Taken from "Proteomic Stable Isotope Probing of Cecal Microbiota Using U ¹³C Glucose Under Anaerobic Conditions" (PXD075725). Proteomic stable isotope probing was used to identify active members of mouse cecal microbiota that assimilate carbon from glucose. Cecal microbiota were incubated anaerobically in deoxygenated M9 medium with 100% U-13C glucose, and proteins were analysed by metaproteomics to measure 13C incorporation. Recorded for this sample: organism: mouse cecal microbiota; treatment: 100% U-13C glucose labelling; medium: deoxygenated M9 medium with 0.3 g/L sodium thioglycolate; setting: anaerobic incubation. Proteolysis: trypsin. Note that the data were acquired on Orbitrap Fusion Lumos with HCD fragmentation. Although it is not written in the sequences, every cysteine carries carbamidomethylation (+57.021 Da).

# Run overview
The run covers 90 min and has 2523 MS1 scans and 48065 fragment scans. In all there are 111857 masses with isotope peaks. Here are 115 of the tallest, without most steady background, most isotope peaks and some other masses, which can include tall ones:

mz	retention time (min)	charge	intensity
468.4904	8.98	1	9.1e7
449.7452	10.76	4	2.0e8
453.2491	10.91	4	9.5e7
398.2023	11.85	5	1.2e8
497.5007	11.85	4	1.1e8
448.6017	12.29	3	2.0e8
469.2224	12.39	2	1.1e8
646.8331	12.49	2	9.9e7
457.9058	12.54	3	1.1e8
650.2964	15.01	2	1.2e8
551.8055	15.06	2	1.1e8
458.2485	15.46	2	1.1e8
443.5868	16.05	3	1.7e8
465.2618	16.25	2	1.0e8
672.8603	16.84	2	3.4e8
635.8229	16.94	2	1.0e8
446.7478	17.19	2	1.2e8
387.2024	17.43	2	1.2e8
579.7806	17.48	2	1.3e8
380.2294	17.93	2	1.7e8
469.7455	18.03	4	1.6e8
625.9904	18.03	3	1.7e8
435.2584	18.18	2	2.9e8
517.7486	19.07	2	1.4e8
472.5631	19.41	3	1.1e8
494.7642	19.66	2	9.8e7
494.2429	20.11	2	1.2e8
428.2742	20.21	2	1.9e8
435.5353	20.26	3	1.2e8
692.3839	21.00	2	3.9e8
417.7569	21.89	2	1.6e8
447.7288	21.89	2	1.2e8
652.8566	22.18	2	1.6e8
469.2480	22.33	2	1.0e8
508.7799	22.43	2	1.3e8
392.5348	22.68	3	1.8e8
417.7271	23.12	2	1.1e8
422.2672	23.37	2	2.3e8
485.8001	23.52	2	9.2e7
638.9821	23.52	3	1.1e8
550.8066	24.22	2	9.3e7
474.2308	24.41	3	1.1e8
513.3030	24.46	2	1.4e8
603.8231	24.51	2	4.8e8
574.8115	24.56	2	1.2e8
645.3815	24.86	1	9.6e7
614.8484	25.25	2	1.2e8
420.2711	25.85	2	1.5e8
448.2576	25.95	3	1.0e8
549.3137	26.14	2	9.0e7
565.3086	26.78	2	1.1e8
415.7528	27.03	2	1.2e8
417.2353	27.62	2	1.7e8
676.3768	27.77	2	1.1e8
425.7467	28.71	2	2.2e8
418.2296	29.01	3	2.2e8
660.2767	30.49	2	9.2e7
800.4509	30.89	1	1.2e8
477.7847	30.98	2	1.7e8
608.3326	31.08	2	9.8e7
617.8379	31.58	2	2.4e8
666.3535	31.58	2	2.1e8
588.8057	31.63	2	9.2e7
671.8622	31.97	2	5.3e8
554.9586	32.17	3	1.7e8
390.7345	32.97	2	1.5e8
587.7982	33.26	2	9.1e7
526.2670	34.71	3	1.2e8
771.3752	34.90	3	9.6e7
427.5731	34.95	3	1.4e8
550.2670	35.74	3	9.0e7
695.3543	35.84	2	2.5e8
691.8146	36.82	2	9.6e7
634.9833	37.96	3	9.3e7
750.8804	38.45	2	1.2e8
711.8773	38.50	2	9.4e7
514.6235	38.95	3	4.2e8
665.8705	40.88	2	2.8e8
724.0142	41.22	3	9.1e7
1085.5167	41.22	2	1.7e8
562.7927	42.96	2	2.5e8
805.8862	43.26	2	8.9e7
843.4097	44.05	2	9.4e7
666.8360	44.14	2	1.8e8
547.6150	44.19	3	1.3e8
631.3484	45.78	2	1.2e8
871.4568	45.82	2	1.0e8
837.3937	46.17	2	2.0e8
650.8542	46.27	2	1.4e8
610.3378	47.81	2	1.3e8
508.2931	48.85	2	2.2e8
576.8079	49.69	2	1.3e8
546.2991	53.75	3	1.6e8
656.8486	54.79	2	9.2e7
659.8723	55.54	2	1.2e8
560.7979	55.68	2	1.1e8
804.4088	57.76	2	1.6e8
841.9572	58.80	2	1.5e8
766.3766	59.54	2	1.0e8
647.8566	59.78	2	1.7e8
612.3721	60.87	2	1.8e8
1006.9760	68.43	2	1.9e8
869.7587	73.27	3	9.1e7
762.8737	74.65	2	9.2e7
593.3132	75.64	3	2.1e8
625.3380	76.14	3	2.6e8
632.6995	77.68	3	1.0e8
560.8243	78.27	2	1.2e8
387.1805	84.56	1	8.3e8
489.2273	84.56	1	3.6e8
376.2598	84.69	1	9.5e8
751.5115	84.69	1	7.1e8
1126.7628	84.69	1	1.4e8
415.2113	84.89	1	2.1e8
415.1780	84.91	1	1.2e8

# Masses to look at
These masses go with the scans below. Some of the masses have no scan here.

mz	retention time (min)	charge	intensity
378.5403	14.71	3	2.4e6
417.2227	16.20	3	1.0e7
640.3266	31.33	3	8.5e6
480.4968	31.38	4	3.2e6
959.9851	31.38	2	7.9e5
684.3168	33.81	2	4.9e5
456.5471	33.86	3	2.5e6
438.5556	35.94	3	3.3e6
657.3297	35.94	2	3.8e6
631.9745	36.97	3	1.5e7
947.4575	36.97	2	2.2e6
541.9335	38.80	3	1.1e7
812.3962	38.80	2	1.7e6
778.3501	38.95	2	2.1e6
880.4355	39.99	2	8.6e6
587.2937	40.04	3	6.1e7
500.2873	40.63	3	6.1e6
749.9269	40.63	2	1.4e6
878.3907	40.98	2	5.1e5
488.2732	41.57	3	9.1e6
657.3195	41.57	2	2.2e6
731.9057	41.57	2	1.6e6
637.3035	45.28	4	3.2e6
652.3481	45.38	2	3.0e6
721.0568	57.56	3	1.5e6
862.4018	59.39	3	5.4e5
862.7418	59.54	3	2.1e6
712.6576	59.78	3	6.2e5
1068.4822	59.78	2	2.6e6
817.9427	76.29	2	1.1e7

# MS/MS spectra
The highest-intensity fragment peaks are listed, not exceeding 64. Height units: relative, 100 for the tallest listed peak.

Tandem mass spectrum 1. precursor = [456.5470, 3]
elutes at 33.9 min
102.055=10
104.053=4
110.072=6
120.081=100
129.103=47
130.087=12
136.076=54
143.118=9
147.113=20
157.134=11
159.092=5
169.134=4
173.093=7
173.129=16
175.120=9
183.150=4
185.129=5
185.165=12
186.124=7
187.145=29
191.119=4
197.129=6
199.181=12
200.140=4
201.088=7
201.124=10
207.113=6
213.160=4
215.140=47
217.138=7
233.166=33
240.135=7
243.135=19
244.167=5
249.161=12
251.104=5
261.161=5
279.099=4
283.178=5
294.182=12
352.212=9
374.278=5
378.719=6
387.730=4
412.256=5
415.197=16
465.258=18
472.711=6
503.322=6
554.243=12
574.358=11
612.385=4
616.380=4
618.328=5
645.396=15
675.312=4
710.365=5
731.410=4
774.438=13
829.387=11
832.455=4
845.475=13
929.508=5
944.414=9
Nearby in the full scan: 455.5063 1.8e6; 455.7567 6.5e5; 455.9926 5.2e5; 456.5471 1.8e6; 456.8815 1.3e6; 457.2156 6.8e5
Ranked matches:
1. FLYDGPHDEFK | 99%
Ion assignments: immonium F (120.08), immonium Y (136.08), y1-H2O (129.10), a2 (233.17), y1 (147.11), y7++ (415.20), y1-NH3 (130.09), y2 (294.18), y9++ (554.24), y7 (829.39), immonium E (102.06), y8 (944.41), y8++ (472.71), immonium H (110.07), b2 (261.16), y5 (675.31)

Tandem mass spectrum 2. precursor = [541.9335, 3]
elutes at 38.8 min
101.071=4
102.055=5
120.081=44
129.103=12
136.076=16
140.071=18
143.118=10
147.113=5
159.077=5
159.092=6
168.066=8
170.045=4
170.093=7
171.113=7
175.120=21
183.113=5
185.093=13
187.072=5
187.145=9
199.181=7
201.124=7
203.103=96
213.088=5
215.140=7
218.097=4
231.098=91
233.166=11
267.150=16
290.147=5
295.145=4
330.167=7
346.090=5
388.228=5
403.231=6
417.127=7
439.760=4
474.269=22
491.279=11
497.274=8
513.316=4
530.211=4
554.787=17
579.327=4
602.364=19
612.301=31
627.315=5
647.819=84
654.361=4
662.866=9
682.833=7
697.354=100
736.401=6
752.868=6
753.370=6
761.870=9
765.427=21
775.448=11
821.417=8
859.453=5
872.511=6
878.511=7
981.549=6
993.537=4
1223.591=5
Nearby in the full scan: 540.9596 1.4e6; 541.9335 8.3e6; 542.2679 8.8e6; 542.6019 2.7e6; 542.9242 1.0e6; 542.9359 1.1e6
Ranked matches:
1. TEVADDDLYKAIDR | 99%
Ion assignments: y12++ (697.35), a2 (203.10), b2 (231.10), y11++ (647.82), y10++ (612.30), y4 (474.27), y1 (175.12), y6 (765.43), y5 (602.36), y9++ (554.79), immonium Y (136.08), internal VA-CO (143.12), y13++ (761.87), y8++ (497.27), internal VA (171.11), b3 (330.17), y7 (878.51), internal ADDD (417.13), y13-H2O++ isotope (753.37), y3 (403.23), y13-H2O++ (752.87), internal AD (187.07), y10 (1223.59), b2-H2O (213.09), immonium E (102.06), y2 (290.15), internal AD-CO (159.08), internal DDD (346.09), y7++ (439.76), y8 (993.54)

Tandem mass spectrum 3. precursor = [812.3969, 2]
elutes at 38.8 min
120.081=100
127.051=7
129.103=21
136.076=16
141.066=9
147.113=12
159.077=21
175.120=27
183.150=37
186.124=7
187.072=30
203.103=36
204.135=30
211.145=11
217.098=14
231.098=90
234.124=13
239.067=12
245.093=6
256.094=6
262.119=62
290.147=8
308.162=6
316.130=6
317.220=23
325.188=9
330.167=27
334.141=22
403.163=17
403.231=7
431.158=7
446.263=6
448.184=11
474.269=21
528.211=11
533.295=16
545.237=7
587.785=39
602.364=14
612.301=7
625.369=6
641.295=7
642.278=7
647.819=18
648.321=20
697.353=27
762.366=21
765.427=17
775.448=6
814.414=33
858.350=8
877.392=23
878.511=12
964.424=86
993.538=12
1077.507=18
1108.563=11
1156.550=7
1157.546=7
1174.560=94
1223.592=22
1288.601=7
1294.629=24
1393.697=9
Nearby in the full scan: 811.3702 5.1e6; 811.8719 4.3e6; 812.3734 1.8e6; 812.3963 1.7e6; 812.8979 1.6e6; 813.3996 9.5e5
The same neutral mass as scan 2, at another charge and at about the same time. The peaks in common include scan 2's y5, y6, y7, y8, y10, y10++, y11++ and y12++.
Ranked matches:
1. TEVADDDLYKAIDR | 99%
Ion assignments: b2 (231.10), a2 (203.10), y1 (175.12), y12++ (697.35), b3 (330.17), y11 (1294.63), y10 (1223.59), y4 (474.27), y11++ (647.82), y6 (765.43), immonium Y (136.08), y5 (602.36), y7 (878.51), y8 (993.54), y9 (1108.56), y12 (1393.70), y2 (290.15), y10++ (612.30), y3 (403.23)
Looks chimeric with: GEFNPISDNDSELGK, charge 2, m/z 811.37; its peaks: y1 (147.11), b2 (187.07), y2 (204.14), y3 (317.22), b3 (334.14), y4 (446.26), b4 (448.18), y5 (533.30), b5 (545.24), y6 (648.32), y7 (762.37), y8 (877.39), y9 (964.42), y10 (1077.51), y11 (1174.56), y12 (1288.60)

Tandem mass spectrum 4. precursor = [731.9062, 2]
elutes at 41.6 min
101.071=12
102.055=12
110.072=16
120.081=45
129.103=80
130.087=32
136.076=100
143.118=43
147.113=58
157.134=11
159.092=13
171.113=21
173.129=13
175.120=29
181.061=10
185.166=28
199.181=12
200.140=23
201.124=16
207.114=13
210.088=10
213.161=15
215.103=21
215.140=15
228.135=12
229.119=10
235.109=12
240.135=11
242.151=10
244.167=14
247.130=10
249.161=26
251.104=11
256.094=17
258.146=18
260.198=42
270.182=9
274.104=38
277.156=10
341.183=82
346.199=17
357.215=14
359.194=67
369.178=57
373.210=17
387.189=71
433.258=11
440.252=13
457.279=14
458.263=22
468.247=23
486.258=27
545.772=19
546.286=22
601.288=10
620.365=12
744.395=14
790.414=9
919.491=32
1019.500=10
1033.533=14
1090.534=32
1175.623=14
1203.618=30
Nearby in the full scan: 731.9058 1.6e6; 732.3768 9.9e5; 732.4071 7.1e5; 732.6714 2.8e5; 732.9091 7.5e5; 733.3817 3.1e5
Ranked matches:
1. LYRPWSSEAILK | 99%
Ion assignments: immonium Y (136.08), y1-H2O (129.10), y1 (147.11), y2 (260.20), y1-NH3 (130.09), b9 (1090.53), b10 (1203.62), a2 (249.16), b9++ (545.77), a10 (1175.62), immonium W (159.09), immonium E (102.06), b3 (433.26), b8 (1019.50), b2 (277.16)

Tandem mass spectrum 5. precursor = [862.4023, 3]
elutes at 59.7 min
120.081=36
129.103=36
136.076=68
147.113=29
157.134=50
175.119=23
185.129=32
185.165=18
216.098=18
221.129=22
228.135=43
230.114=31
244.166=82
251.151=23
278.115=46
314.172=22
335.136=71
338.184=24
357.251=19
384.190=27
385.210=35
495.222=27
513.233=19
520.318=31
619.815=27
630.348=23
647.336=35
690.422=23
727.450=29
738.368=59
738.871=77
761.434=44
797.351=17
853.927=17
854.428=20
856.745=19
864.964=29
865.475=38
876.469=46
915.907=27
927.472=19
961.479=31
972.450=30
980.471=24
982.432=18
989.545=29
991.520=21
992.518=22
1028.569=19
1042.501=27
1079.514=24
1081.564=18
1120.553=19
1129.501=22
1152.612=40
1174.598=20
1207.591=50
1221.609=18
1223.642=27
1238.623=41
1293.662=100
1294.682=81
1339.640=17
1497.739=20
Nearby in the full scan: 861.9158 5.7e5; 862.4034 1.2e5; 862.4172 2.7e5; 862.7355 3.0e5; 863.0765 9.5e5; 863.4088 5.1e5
Ranked matches:
1. HIGIVGECNIQYAFNAETNDYR via the M+1 peak | 90%
Ion assignments: immonium Y (136.08), immonium F (120.08), b5 (520.32), y2 (338.18), b9 (980.47), b2 (251.15), y1 (175.12), y9 (1129.50), y8 (982.43), b11 (1221.61), y6 (797.35)

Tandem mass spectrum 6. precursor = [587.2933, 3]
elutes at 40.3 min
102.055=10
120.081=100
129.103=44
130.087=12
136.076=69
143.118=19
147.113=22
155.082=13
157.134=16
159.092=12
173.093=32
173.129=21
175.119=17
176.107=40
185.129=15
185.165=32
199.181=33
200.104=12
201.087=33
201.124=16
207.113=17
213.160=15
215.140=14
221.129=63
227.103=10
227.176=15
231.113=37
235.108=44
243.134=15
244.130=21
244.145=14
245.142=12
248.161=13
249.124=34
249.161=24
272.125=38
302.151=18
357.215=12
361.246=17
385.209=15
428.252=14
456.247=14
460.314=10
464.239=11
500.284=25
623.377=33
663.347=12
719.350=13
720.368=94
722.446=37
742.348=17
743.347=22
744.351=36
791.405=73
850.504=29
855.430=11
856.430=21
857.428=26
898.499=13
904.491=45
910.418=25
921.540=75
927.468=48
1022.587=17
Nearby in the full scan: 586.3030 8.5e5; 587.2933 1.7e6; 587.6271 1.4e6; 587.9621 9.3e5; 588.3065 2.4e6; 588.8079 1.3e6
Ranked matches:
1. AEIIEYNPGFEVNHK | 90%
Ion assignments: immonium F (120.08), immonium Y (136.08), y8 (927.47), y1-H2O (129.10), b2 (201.09), a2 (173.09), y1 (147.11), y1-NH3 (130.09), y8++ (464.24), immonium E (102.06)

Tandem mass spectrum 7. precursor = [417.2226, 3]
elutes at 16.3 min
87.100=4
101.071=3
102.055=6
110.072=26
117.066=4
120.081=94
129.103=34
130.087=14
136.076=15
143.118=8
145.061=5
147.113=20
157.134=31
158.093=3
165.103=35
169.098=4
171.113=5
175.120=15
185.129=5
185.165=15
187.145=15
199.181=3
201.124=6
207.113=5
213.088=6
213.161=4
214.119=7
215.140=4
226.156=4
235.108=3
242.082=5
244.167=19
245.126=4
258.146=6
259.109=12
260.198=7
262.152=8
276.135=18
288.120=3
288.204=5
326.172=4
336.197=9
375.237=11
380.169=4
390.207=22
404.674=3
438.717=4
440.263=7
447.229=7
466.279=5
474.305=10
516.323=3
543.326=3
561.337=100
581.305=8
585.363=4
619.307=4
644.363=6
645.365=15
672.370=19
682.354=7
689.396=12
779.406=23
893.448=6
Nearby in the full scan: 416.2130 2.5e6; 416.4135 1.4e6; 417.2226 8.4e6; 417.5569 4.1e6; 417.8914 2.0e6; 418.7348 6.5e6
Ranked matches:
1. SGLVNPTDYKR | 99%
Ion assignments: y6 (779.41), y6++ (390.21), immonium Y (136.08), y1 (175.12), y4 (581.31), y7++ (447.23), y5 (682.35), b3 (258.15), y7 (893.45), b2 (145.06), y3 (466.28), a2 (117.07), y7-NH3++ (438.72), y1-NH3 (158.09)

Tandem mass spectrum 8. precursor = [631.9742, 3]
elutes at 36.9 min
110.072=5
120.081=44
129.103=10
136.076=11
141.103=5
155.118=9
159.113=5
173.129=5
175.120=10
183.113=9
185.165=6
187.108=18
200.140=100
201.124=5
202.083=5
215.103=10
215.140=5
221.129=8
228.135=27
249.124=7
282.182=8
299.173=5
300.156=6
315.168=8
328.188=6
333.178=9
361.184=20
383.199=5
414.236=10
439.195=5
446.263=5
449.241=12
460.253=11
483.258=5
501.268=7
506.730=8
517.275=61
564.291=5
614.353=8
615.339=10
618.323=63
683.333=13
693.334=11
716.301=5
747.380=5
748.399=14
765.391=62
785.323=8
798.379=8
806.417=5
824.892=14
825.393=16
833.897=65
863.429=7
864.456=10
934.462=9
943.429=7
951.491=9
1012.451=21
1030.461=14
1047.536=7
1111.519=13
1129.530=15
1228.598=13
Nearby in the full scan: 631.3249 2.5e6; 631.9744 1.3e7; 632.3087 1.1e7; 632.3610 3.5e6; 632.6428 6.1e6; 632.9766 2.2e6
Ranked matches:
1. NIATEHGGYSVFTGVGER | 99%
Ion assignments: a2 (200.14), y16++ (833.90), y6 (618.32), y7 (765.39), y5 (517.28), immonium F (120.08), b2 (228.14), b10-H2O (1012.45), y3 (361.18), internal SV (187.11), y16-H2O++ isotope (825.39), b11 (1129.53), b10 (1030.46), y16-H2O++ (824.89), b11-H2O (1111.52), y13++ (683.33), y12 (1228.60), immonium Y (136.08), y4 (460.25), y1 (175.12), y8 (864.46), y9-NH3 (934.46), y9 (951.49), internal FT-CO (221.13), internal TGVG (315.17), b10-H2O++ (506.73), y15++ (798.38), b9 (943.43), internal FT (249.12), y7-H2O (747.38), b3 (299.17), y7++ (383.20), immonium H (110.07), internal ATEH (439.20), internal SV-CO (159.11)

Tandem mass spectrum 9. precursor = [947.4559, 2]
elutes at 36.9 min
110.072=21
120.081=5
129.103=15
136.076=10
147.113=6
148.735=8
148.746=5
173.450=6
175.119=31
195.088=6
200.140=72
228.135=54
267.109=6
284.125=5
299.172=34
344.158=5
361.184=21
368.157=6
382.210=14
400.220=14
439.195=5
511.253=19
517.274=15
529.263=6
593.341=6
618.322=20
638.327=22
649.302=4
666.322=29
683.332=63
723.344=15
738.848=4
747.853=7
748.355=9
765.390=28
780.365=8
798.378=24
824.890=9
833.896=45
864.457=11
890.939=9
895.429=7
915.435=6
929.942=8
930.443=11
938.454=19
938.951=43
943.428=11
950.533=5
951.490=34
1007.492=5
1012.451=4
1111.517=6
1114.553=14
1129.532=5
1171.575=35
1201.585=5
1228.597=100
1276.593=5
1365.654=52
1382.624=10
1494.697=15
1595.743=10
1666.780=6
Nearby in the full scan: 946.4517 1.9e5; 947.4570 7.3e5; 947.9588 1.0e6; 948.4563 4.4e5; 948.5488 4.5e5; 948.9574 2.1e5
The same neutral mass as scan 8, at another charge and at about the same time. Recurring here: scan 8's y6, y7, y8, y9, y12, y13++, y15++ and y16++.
Ranked matches:
1. NIATEHGGYSVFTGVGER | 99%
Ion assignments: y12 (1228.60), a2 (200.14), y13++ (683.33), b2 (228.14), y13 (1365.65), y16++ (833.90), precursor-NH3++ (938.95), y11 (1171.58), y9 (951.49), b3 (299.17), y1 (175.12), b6 (666.32), y7 (765.39), y15++ (798.38), a6 (638.33), immonium H (110.07), y3 (361.18), y6 (618.32), precursor-H2O++ (938.45), b5-H2O (511.25), b7 (723.34), y14 (1494.70), y5 (517.27), b4 (400.22), y10 (1114.55), b4-H2O (382.21), y8 (864.46), b9 (943.43), immonium Y (136.08), y15 (1595.74), y16-H2O++ (824.89), y14++ isotope (748.36), b8 (780.37), y14++ (747.85), y16 (1666.78), a9 (915.44), internal HG (195.09), internal TEH (368.16), internal EH (267.11), b11-H2O (1111.52), b5 (529.26), internal ATEH (439.20), immonium F (120.08), b11 (1129.53), y3-NH3 (344.16), b12 (1276.59), b10-H2O (1012.45), y14-H2O++ (738.85)

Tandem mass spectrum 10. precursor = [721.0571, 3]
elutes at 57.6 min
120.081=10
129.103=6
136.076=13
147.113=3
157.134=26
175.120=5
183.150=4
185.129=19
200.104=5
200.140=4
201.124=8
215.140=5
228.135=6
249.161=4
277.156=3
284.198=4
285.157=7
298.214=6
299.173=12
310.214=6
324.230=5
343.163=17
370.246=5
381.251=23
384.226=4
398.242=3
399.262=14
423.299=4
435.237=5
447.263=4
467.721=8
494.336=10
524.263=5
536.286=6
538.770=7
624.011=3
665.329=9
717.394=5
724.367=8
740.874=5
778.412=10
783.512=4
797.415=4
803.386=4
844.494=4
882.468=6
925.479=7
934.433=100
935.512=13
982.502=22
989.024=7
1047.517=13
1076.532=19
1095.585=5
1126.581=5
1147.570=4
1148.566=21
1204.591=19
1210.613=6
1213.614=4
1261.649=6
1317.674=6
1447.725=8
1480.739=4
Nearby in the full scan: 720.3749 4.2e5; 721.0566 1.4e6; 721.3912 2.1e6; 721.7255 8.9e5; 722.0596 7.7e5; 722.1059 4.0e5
Ranked matches:
1. LAGGVAVLYIGAPSEVEMKEK | 99%
Ion assignments: a2 (157.13), y11 (1204.59), b2 (185.13), y9 (1076.53), immonium Y (136.08), b4 (299.17), y19++ (989.02), y9++ (538.77), internal AGGV (285.16), y1-H2O (129.10), internal GVA (228.14), y12 (1317.67), y16++ (882.47), a5 (370.25), y13++ (740.87), y14++ (797.42), y10 (1147.57), y13 (1480.74), internal AVL (284.20), b9 (844.49), internal AVLY (447.26), b5 (398.24), y1 (147.11)

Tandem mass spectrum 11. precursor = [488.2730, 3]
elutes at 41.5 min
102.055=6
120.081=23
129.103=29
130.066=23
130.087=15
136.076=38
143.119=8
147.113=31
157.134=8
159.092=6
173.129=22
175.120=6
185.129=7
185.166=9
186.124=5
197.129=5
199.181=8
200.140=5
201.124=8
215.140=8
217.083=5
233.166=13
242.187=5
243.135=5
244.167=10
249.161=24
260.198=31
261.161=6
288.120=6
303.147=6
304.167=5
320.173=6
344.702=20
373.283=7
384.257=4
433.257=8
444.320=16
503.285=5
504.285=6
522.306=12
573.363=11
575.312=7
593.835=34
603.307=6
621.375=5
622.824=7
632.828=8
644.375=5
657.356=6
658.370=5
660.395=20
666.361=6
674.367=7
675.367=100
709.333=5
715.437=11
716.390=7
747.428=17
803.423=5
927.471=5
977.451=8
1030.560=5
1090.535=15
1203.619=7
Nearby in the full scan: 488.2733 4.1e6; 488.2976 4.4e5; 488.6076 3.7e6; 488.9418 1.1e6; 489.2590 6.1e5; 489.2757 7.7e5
The same neutral mass as scan 4, in a different charge state and at about the same time. The peaks in common include scan 4's b3, b9, b10, y1 and y2.
Ranked matches:
1. LYRPWSSEAILK | 99%
Ion assignments: y11++ (675.37), immonium Y (136.08), y10++ (593.84), y2 (260.20), y1 (147.11), y1-H2O (129.10), a2 (249.16), y6 (660.40), y7 (747.43), y4 (444.32), y1-NH3 (130.09), b9 (1090.54), y5 (573.36), internal AI-CO (157.13), b3 (433.26), y3 (373.28), internal AI (185.13), b5 (716.39), b10 (1203.62), immonium W (159.09), y11-H2O++ (666.36), internal YRPW (603.31), internal YR (320.17), internal SEA (288.12), immonium E (102.06), y2-H2O (242.19), b6 (803.42), internal SE (217.08), y9 (1030.56)

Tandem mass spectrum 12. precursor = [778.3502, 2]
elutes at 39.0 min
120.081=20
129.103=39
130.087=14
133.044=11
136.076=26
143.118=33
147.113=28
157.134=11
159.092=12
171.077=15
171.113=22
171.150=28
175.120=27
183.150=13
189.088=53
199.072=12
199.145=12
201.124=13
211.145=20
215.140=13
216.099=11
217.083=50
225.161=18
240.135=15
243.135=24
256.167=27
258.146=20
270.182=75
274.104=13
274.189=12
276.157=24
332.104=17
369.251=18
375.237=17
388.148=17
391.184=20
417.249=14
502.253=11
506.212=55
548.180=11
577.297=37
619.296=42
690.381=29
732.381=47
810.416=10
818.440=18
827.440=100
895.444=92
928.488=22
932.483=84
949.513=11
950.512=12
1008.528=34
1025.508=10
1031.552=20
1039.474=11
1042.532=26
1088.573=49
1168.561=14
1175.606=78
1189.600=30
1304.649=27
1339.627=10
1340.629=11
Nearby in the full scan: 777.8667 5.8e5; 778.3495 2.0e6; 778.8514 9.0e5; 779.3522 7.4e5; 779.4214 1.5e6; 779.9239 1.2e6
Ranked matches:
1. SEGNCIYLIDDEK | 99%
Ion assignments: y7 (895.44), y4 (506.21), a2 (189.09), b2 (217.08), y6 (732.38), y5 (619.30), y1-H2O (129.10), y8 (1008.53), y1 (147.11), immonium Y (136.08), y2 (276.16), y2-H2O (258.15), y3 (391.18), b4 (388.15), internal GNC (332.10), y1-NH3 (130.09), y9 (1168.56), b3 (274.10), b2-H2O (199.07), immonium C(cam) (133.04), b5 (548.18), y11 isotope (1340.63), y11 (1339.63)

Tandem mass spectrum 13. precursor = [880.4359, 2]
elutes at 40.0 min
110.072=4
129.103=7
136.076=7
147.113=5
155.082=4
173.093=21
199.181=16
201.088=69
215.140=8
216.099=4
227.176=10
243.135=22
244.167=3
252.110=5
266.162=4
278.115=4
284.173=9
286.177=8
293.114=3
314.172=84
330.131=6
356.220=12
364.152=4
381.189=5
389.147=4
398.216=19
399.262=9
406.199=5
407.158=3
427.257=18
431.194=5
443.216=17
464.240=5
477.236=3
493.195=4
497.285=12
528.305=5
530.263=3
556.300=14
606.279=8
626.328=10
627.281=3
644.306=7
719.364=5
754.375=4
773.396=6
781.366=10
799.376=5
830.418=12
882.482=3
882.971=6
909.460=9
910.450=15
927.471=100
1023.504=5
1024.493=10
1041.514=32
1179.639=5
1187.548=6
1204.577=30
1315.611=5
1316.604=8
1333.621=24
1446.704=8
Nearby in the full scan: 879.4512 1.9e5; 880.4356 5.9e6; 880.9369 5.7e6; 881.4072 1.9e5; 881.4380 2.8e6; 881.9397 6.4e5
The same neutral mass as scan 6, at another charge and at about the same time. The peaks in common include that scan's b2, y1, y8 and y8++.
Ranked matches:
1. AEIIEYNPGFEVNHK | 99%
Ion assignments: y8 (927.47), b3 (314.17), b2 (201.09), y9 (1041.51), y10 (1204.58), y11 (1333.62), internal EI (243.14), a2 (173.09), y3 (398.22), b4 (427.26), internal II-CO (199.18), y8-NH3 (910.45), b5 (556.30), y7 (830.42), y4 (497.29), internal EII (356.22), y5 (626.33), internal II (227.18), y9-NH3 (1024.49), y2 (284.17), y8-H2O (909.46), a4 (399.26), y11-NH3 (1316.60), a3 (286.18), y12 (1446.70), internal EI-CO (215.14), internal PGFEVN (644.31), immonium Y (136.08), y1-H2O (129.10), y10-NH3 (1187.55), y6 (773.40), a5 (528.31), y11-H2O (1315.61), y1 (147.11), y8++ (464.24), internal PGFE (431.19), internal NH (252.11), b6 (719.36), internal IEY (406.20), y9-H2O (1023.50), y3-NH3 (381.19), y2-H2O (266.16), internal YN (278.12), immonium H (110.07), internal PG (155.08), internal EYN-H2O (389.15), internal EYN (407.16), internal PGFEV (530.26), internal EY (293.11)

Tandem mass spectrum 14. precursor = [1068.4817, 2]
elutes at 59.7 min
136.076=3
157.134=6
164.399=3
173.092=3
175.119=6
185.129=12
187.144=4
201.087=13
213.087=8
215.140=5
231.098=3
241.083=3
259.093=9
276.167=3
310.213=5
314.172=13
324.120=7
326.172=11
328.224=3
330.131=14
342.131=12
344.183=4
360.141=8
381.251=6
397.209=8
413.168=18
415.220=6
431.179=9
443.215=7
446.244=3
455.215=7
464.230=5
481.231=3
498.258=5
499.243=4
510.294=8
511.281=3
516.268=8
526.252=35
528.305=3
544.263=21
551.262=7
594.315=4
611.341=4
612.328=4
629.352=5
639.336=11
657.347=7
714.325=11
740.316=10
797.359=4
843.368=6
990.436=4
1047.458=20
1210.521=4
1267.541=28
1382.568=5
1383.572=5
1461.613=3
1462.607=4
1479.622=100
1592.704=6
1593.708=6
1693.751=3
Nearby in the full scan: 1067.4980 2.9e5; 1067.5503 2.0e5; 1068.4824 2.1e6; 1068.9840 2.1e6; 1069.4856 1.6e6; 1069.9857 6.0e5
Ranked matches:
1. IAEETLPDGYGFEYSGMTR | 99%
Ion assignments: y13 (1479.62), b5-H2O (526.25), y11 (1267.54), b5 (544.26), y9 (1047.46), internal AEE (330.13), b3 (314.17), internal AE (201.09), internal EET-H2O (342.13), b2 (185.13), internal LPD (326.17), y6 (714.33), b6-H2O (639.34), y13++ (740.32), internal AEET (431.18), internal EE (259.09), internal EET (360.14), internal PD (213.09), a5 (516.27), b4 (443.22), y5 (551.26), b6 (657.35), a2 (157.13), y14 isotope (1593.71), y7 (843.37), y1 (175.12), y14 (1592.70), a4 (415.22), internal TL (215.14), a6 (629.35), y12 isotope (1383.57), y4 (464.23), y12 (1382.57), internal TL-CO (187.14), y8 (990.44), y10 (1210.52), internal ETL (344.18), y13-NH3 (1462.61), internal ET (231.10), immonium Y (136.08), internal AE-CO (173.09), internal EE-H2O (241.08), y2 (276.17), y13-H2O (1461.61), y15 (1693.75)

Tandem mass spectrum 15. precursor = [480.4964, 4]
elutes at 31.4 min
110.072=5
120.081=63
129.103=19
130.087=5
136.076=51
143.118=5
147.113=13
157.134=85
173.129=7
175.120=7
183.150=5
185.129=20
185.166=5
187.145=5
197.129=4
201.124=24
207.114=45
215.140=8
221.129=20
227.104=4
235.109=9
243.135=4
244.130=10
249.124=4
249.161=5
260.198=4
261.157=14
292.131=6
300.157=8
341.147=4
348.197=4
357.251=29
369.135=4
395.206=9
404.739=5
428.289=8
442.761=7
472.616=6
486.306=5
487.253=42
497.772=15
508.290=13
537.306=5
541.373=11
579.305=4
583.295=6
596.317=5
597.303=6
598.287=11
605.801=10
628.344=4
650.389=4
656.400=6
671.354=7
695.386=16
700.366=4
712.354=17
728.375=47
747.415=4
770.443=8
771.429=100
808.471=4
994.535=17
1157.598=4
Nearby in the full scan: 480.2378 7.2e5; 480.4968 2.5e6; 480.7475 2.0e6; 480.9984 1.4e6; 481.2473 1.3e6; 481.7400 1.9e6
Ranked matches:
1. KHASTAVIADYFQPENK | 99%
Ion assignments: immonium F (120.08), immonium Y (136.08), y4 (487.25), y1-H2O (129.10), b10 (994.54), b7 (695.39), b10++ (497.77), y2 (261.16), y1 (147.11), y5-NH3 (598.29), y4++ (244.13), internal IAD (300.16), y5-H2O (597.30), b6 (596.32), b8++ (404.74), y1-NH3 (130.09), immonium H (110.07), b8 (808.47), b7++ (348.20), b11++ (579.31), internal PEN (341.15), b11 (1157.60)

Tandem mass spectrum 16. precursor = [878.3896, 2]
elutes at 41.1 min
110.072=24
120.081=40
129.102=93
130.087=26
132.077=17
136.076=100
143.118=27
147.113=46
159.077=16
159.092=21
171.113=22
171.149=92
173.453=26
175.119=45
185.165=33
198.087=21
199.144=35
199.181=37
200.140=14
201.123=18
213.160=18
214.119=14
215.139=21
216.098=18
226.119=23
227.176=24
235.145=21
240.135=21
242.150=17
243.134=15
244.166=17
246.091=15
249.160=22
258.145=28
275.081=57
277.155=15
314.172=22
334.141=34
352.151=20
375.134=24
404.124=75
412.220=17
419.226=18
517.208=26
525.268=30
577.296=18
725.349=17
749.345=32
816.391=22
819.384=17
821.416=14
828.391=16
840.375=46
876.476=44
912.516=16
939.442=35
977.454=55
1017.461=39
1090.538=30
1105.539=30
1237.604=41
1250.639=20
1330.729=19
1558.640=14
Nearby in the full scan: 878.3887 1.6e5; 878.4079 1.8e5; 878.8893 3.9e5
Ranked matches: no reliable match

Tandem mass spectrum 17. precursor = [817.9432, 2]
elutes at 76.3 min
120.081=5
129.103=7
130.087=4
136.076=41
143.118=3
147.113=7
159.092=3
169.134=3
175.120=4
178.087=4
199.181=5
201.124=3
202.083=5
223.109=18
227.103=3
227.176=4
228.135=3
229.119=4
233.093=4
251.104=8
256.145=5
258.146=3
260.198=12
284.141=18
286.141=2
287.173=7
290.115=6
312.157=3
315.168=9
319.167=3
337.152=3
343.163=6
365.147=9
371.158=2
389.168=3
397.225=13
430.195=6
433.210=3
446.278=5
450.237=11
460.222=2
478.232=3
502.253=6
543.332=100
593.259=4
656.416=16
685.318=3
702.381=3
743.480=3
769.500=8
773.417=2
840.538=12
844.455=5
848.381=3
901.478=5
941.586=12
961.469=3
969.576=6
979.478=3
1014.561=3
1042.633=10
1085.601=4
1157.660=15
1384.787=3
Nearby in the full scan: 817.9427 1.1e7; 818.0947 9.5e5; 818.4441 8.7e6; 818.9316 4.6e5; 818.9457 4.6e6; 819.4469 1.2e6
Ranked matches:
1. YSGGLDTTAIIPWLK | 99%
Ion assignments: y4 (543.33), immonium Y (136.08), internal PW (284.14), a2 (223.11), y5 (656.42), y10 (1157.66), internal IPW (397.23), y7 (840.54), y2 (260.20), y8 (941.59), a5 (450.24), y9 (1042.63), internal SGGL (315.17), b4 (365.15), b2 (251.10), y6 (769.50), y1 (147.11), y1-H2O (129.10), b3-H2O (290.12), internal GGLD (343.16), y3 (446.28), internal SGG (202.08), internal II-CO (199.18), internal PW-CO (256.15), b2-H2O (233.09), y1-NH3 (130.09), internal LD (229.12), b6 (593.26), internal II (227.18), y13 (1384.79), internal LD-CO (201.12), b5 (478.23), internal GGL (228.14), internal DTTA (389.17), b9-H2O (848.38), a4 (337.15), immonium W (159.09), b10-H2O (961.47), b10 (979.48), internal GLD (286.14), b5-H2O (460.22)

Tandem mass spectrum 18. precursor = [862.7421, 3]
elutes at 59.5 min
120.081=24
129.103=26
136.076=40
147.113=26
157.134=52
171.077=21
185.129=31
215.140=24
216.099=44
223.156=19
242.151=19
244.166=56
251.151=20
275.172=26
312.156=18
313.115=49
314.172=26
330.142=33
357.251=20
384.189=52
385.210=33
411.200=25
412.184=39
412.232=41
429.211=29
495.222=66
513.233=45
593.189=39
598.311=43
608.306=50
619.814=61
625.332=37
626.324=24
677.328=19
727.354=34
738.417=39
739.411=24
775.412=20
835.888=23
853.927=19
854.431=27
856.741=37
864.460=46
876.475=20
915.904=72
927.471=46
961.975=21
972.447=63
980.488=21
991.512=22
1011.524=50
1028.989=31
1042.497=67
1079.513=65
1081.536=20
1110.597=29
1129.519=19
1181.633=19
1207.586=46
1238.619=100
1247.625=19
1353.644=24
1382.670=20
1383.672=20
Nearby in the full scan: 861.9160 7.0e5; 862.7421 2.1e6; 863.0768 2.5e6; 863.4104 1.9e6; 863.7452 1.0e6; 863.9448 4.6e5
Ranked matches:
1. HIGIVGECNIQYAFNAETNDYR via the M+2 peak | 30%
Ion assignments: immonium Y (136.08), immonium F (120.08), b2 (251.15), a2 (223.16)

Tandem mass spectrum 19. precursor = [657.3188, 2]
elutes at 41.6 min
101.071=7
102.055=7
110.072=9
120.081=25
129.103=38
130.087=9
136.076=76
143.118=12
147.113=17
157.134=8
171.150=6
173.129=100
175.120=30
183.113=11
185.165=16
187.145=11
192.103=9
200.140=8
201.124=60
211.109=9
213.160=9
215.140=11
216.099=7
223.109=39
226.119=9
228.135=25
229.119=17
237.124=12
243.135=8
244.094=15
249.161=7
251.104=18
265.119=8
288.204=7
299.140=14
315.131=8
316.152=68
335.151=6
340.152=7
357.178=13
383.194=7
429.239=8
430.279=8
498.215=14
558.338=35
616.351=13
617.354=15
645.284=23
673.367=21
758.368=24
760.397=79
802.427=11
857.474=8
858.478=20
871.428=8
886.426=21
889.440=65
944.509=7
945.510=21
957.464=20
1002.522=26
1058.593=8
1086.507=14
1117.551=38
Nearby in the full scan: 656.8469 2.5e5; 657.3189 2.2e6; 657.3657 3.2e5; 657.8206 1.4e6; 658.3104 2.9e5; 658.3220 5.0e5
Ranked matches:
1. INEAQLFYCR | 99%
Ion assignments: immonium Y (136.08), y1 (175.12), b2 (228.14), immonium F (120.08), y5 (758.37), y4 (645.28), y6 (886.43), y7 (957.46), y8 (1086.51), y3 (498.22), b3 (357.18), b2-NH3 (211.11), a2 (200.14), internal NEA (315.13), b3-NH3 (340.15), immonium E (102.06), immonium Q (101.07), y2 (335.15)

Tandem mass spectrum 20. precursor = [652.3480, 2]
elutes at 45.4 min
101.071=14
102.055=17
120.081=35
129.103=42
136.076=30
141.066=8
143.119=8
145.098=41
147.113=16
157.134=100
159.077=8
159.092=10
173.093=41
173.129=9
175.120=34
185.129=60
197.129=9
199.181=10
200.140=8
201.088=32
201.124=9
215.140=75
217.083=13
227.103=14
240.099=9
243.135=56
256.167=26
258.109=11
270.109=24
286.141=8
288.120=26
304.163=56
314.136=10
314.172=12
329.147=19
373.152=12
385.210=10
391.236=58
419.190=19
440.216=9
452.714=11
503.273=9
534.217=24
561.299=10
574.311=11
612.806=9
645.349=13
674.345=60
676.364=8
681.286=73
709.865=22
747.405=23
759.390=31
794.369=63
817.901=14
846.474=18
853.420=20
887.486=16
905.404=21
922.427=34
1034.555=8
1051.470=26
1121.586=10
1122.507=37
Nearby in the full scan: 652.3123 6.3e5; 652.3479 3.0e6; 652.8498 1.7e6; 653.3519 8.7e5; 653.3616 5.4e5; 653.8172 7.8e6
Ranked matches:
1. TADGLVAEGVPFK | 99%
Ion assignments: y3 (391.24), y1-H2O (129.10), a2 (145.10), b2 (173.09), immonium F (120.08), b3 (288.12), b3-H2O (270.11), y7 (747.41), y8 (846.47), immonium E (102.06), y1 (147.11), b5-H2O (440.22), y6 (676.36)

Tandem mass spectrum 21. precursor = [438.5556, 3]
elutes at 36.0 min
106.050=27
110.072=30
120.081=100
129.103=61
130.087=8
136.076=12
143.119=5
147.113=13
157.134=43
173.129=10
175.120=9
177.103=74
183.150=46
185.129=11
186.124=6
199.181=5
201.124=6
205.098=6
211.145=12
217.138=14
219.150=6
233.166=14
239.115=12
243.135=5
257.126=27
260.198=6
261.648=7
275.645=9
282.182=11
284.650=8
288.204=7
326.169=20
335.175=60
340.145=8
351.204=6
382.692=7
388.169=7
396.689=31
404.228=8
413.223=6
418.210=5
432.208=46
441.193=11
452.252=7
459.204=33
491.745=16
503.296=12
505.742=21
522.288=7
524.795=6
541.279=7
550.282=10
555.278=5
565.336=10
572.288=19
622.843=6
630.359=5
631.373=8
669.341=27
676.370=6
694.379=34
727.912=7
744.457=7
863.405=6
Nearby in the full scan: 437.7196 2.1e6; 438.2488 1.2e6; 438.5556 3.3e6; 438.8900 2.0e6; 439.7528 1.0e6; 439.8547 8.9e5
Ranked matches:
1. KYEFSHAFVVS | 99%
Ion assignments: immonium F (120.08), b7++ (432.21), b6++ (396.69), immonium H (110.07), y1 (106.05), b8++ (505.74), immonium Y (136.08), b7 (863.41), b9++ (555.28)

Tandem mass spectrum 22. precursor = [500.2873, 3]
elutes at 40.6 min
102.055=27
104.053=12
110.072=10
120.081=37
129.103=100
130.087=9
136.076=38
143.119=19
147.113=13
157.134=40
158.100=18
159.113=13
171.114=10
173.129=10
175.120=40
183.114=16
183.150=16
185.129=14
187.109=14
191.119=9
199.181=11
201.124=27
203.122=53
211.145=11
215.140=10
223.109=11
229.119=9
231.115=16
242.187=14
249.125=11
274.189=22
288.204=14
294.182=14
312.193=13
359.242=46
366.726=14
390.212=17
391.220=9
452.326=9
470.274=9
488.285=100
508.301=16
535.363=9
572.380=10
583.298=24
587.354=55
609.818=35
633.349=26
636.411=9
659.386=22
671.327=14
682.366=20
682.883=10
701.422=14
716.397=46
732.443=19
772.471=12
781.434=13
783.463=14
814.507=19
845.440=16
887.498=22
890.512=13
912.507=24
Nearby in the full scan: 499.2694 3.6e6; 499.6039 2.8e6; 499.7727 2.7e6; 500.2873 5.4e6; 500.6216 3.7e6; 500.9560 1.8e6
Ranked matches:
1. KIPLTTEEVEALR | 99%
Ion assignments: y4 (488.29), y5 (587.35), y6 (716.40), y3 (359.24), y1 (175.12), immonium E (102.06), b8 (912.51), y7 (845.44), y2 (288.20), internal PLTTEE (671.33), y5++ (294.18), b2 (242.19), b7 (783.46), internal PLT (312.19), y4-H2O (470.27), b5-H2O (535.36), b6-H2O (636.41), b4 (452.33)

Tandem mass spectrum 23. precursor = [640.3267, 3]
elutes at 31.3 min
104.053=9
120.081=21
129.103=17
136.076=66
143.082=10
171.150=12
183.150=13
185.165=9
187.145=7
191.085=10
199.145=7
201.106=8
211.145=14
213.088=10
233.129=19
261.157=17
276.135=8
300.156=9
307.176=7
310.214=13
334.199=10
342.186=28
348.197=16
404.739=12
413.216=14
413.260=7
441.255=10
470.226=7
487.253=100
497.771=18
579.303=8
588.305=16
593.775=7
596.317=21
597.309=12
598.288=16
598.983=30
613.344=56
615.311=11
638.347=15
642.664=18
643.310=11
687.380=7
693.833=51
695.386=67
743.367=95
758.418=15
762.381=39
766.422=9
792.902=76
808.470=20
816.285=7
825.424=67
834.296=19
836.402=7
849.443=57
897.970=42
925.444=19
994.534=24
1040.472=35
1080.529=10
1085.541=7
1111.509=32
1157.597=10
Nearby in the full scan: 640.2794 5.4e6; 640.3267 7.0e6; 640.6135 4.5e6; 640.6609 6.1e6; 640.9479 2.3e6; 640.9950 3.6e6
The same neutral mass as scan 15, in a different charge state and at about the same time. Recurring here: that scan's b8, b8++, b10, b10++, b11, b11++, y2 and y4.
Ranked matches:
1. KHASTAVIADYFQPENK | 99%
Ion assignments: y4 (487.25), b7 (695.39), immonium Y (136.08), y6 (762.38), y8 (1040.47), y9 (1111.51), b10 (994.53), immonium F (120.08), b6 (596.32), b8 (808.47), y7 (925.44), b10++ (497.77), y2 (261.16), y1-H2O (129.10), b7++ (348.20), y5-NH3 (598.29), b8++ (404.74), y5 (615.31), b11 (1157.60), internal IAD (300.16), b11++ (579.30), y4-NH3 (470.23)

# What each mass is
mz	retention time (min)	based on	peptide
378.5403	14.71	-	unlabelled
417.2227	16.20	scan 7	SGLVNPTDYKR
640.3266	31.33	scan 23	KHASTAVIADYFQPENK
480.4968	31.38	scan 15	KHASTAVIADYFQPENK
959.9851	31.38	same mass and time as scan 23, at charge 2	KHASTAVIADYFQPENK
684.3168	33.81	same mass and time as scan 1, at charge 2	FLYDGPHDEFK
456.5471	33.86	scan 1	FLYDGPHDEFK
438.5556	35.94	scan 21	KYEFSHAFVVS
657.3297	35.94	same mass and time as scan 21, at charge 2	KYEFSHAFVVS
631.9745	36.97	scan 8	NIATEHGGYSVFTGVGER
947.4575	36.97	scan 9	NIATEHGGYSVFTGVGER
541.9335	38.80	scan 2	TEVADDDLYKAIDR
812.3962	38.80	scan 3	TEVADDDLYKAIDR
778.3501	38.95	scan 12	SEGNCIYLIDDEK
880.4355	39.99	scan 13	AEIIEYNPGFEVNHK
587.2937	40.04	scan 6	AEIIEYNPGFEVNHK
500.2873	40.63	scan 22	KIPLTTEEVEALR
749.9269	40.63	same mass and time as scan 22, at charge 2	KIPLTTEEVEALR
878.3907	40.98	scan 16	unlabelled
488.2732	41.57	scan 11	LYRPWSSEAILK
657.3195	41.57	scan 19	INEAQLFYCR
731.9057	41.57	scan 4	LYRPWSSEAILK
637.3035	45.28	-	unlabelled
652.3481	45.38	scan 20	TADGLVAEGVPFK
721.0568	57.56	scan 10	LAGGVAVLYIGAPSEVEMKEK
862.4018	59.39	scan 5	HIGIVGECNIQYAFNAETNDYR via the M+1 peak
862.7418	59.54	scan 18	HIGIVGECNIQYAFNAETNDYR via the M+2 peak (only a guess)
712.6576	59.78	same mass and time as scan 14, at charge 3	IAEETLPDGYGFEYSGMTR
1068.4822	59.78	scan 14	IAEETLPDGYGFEYSGMTR
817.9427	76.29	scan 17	YSGGLDTTAIIPWLK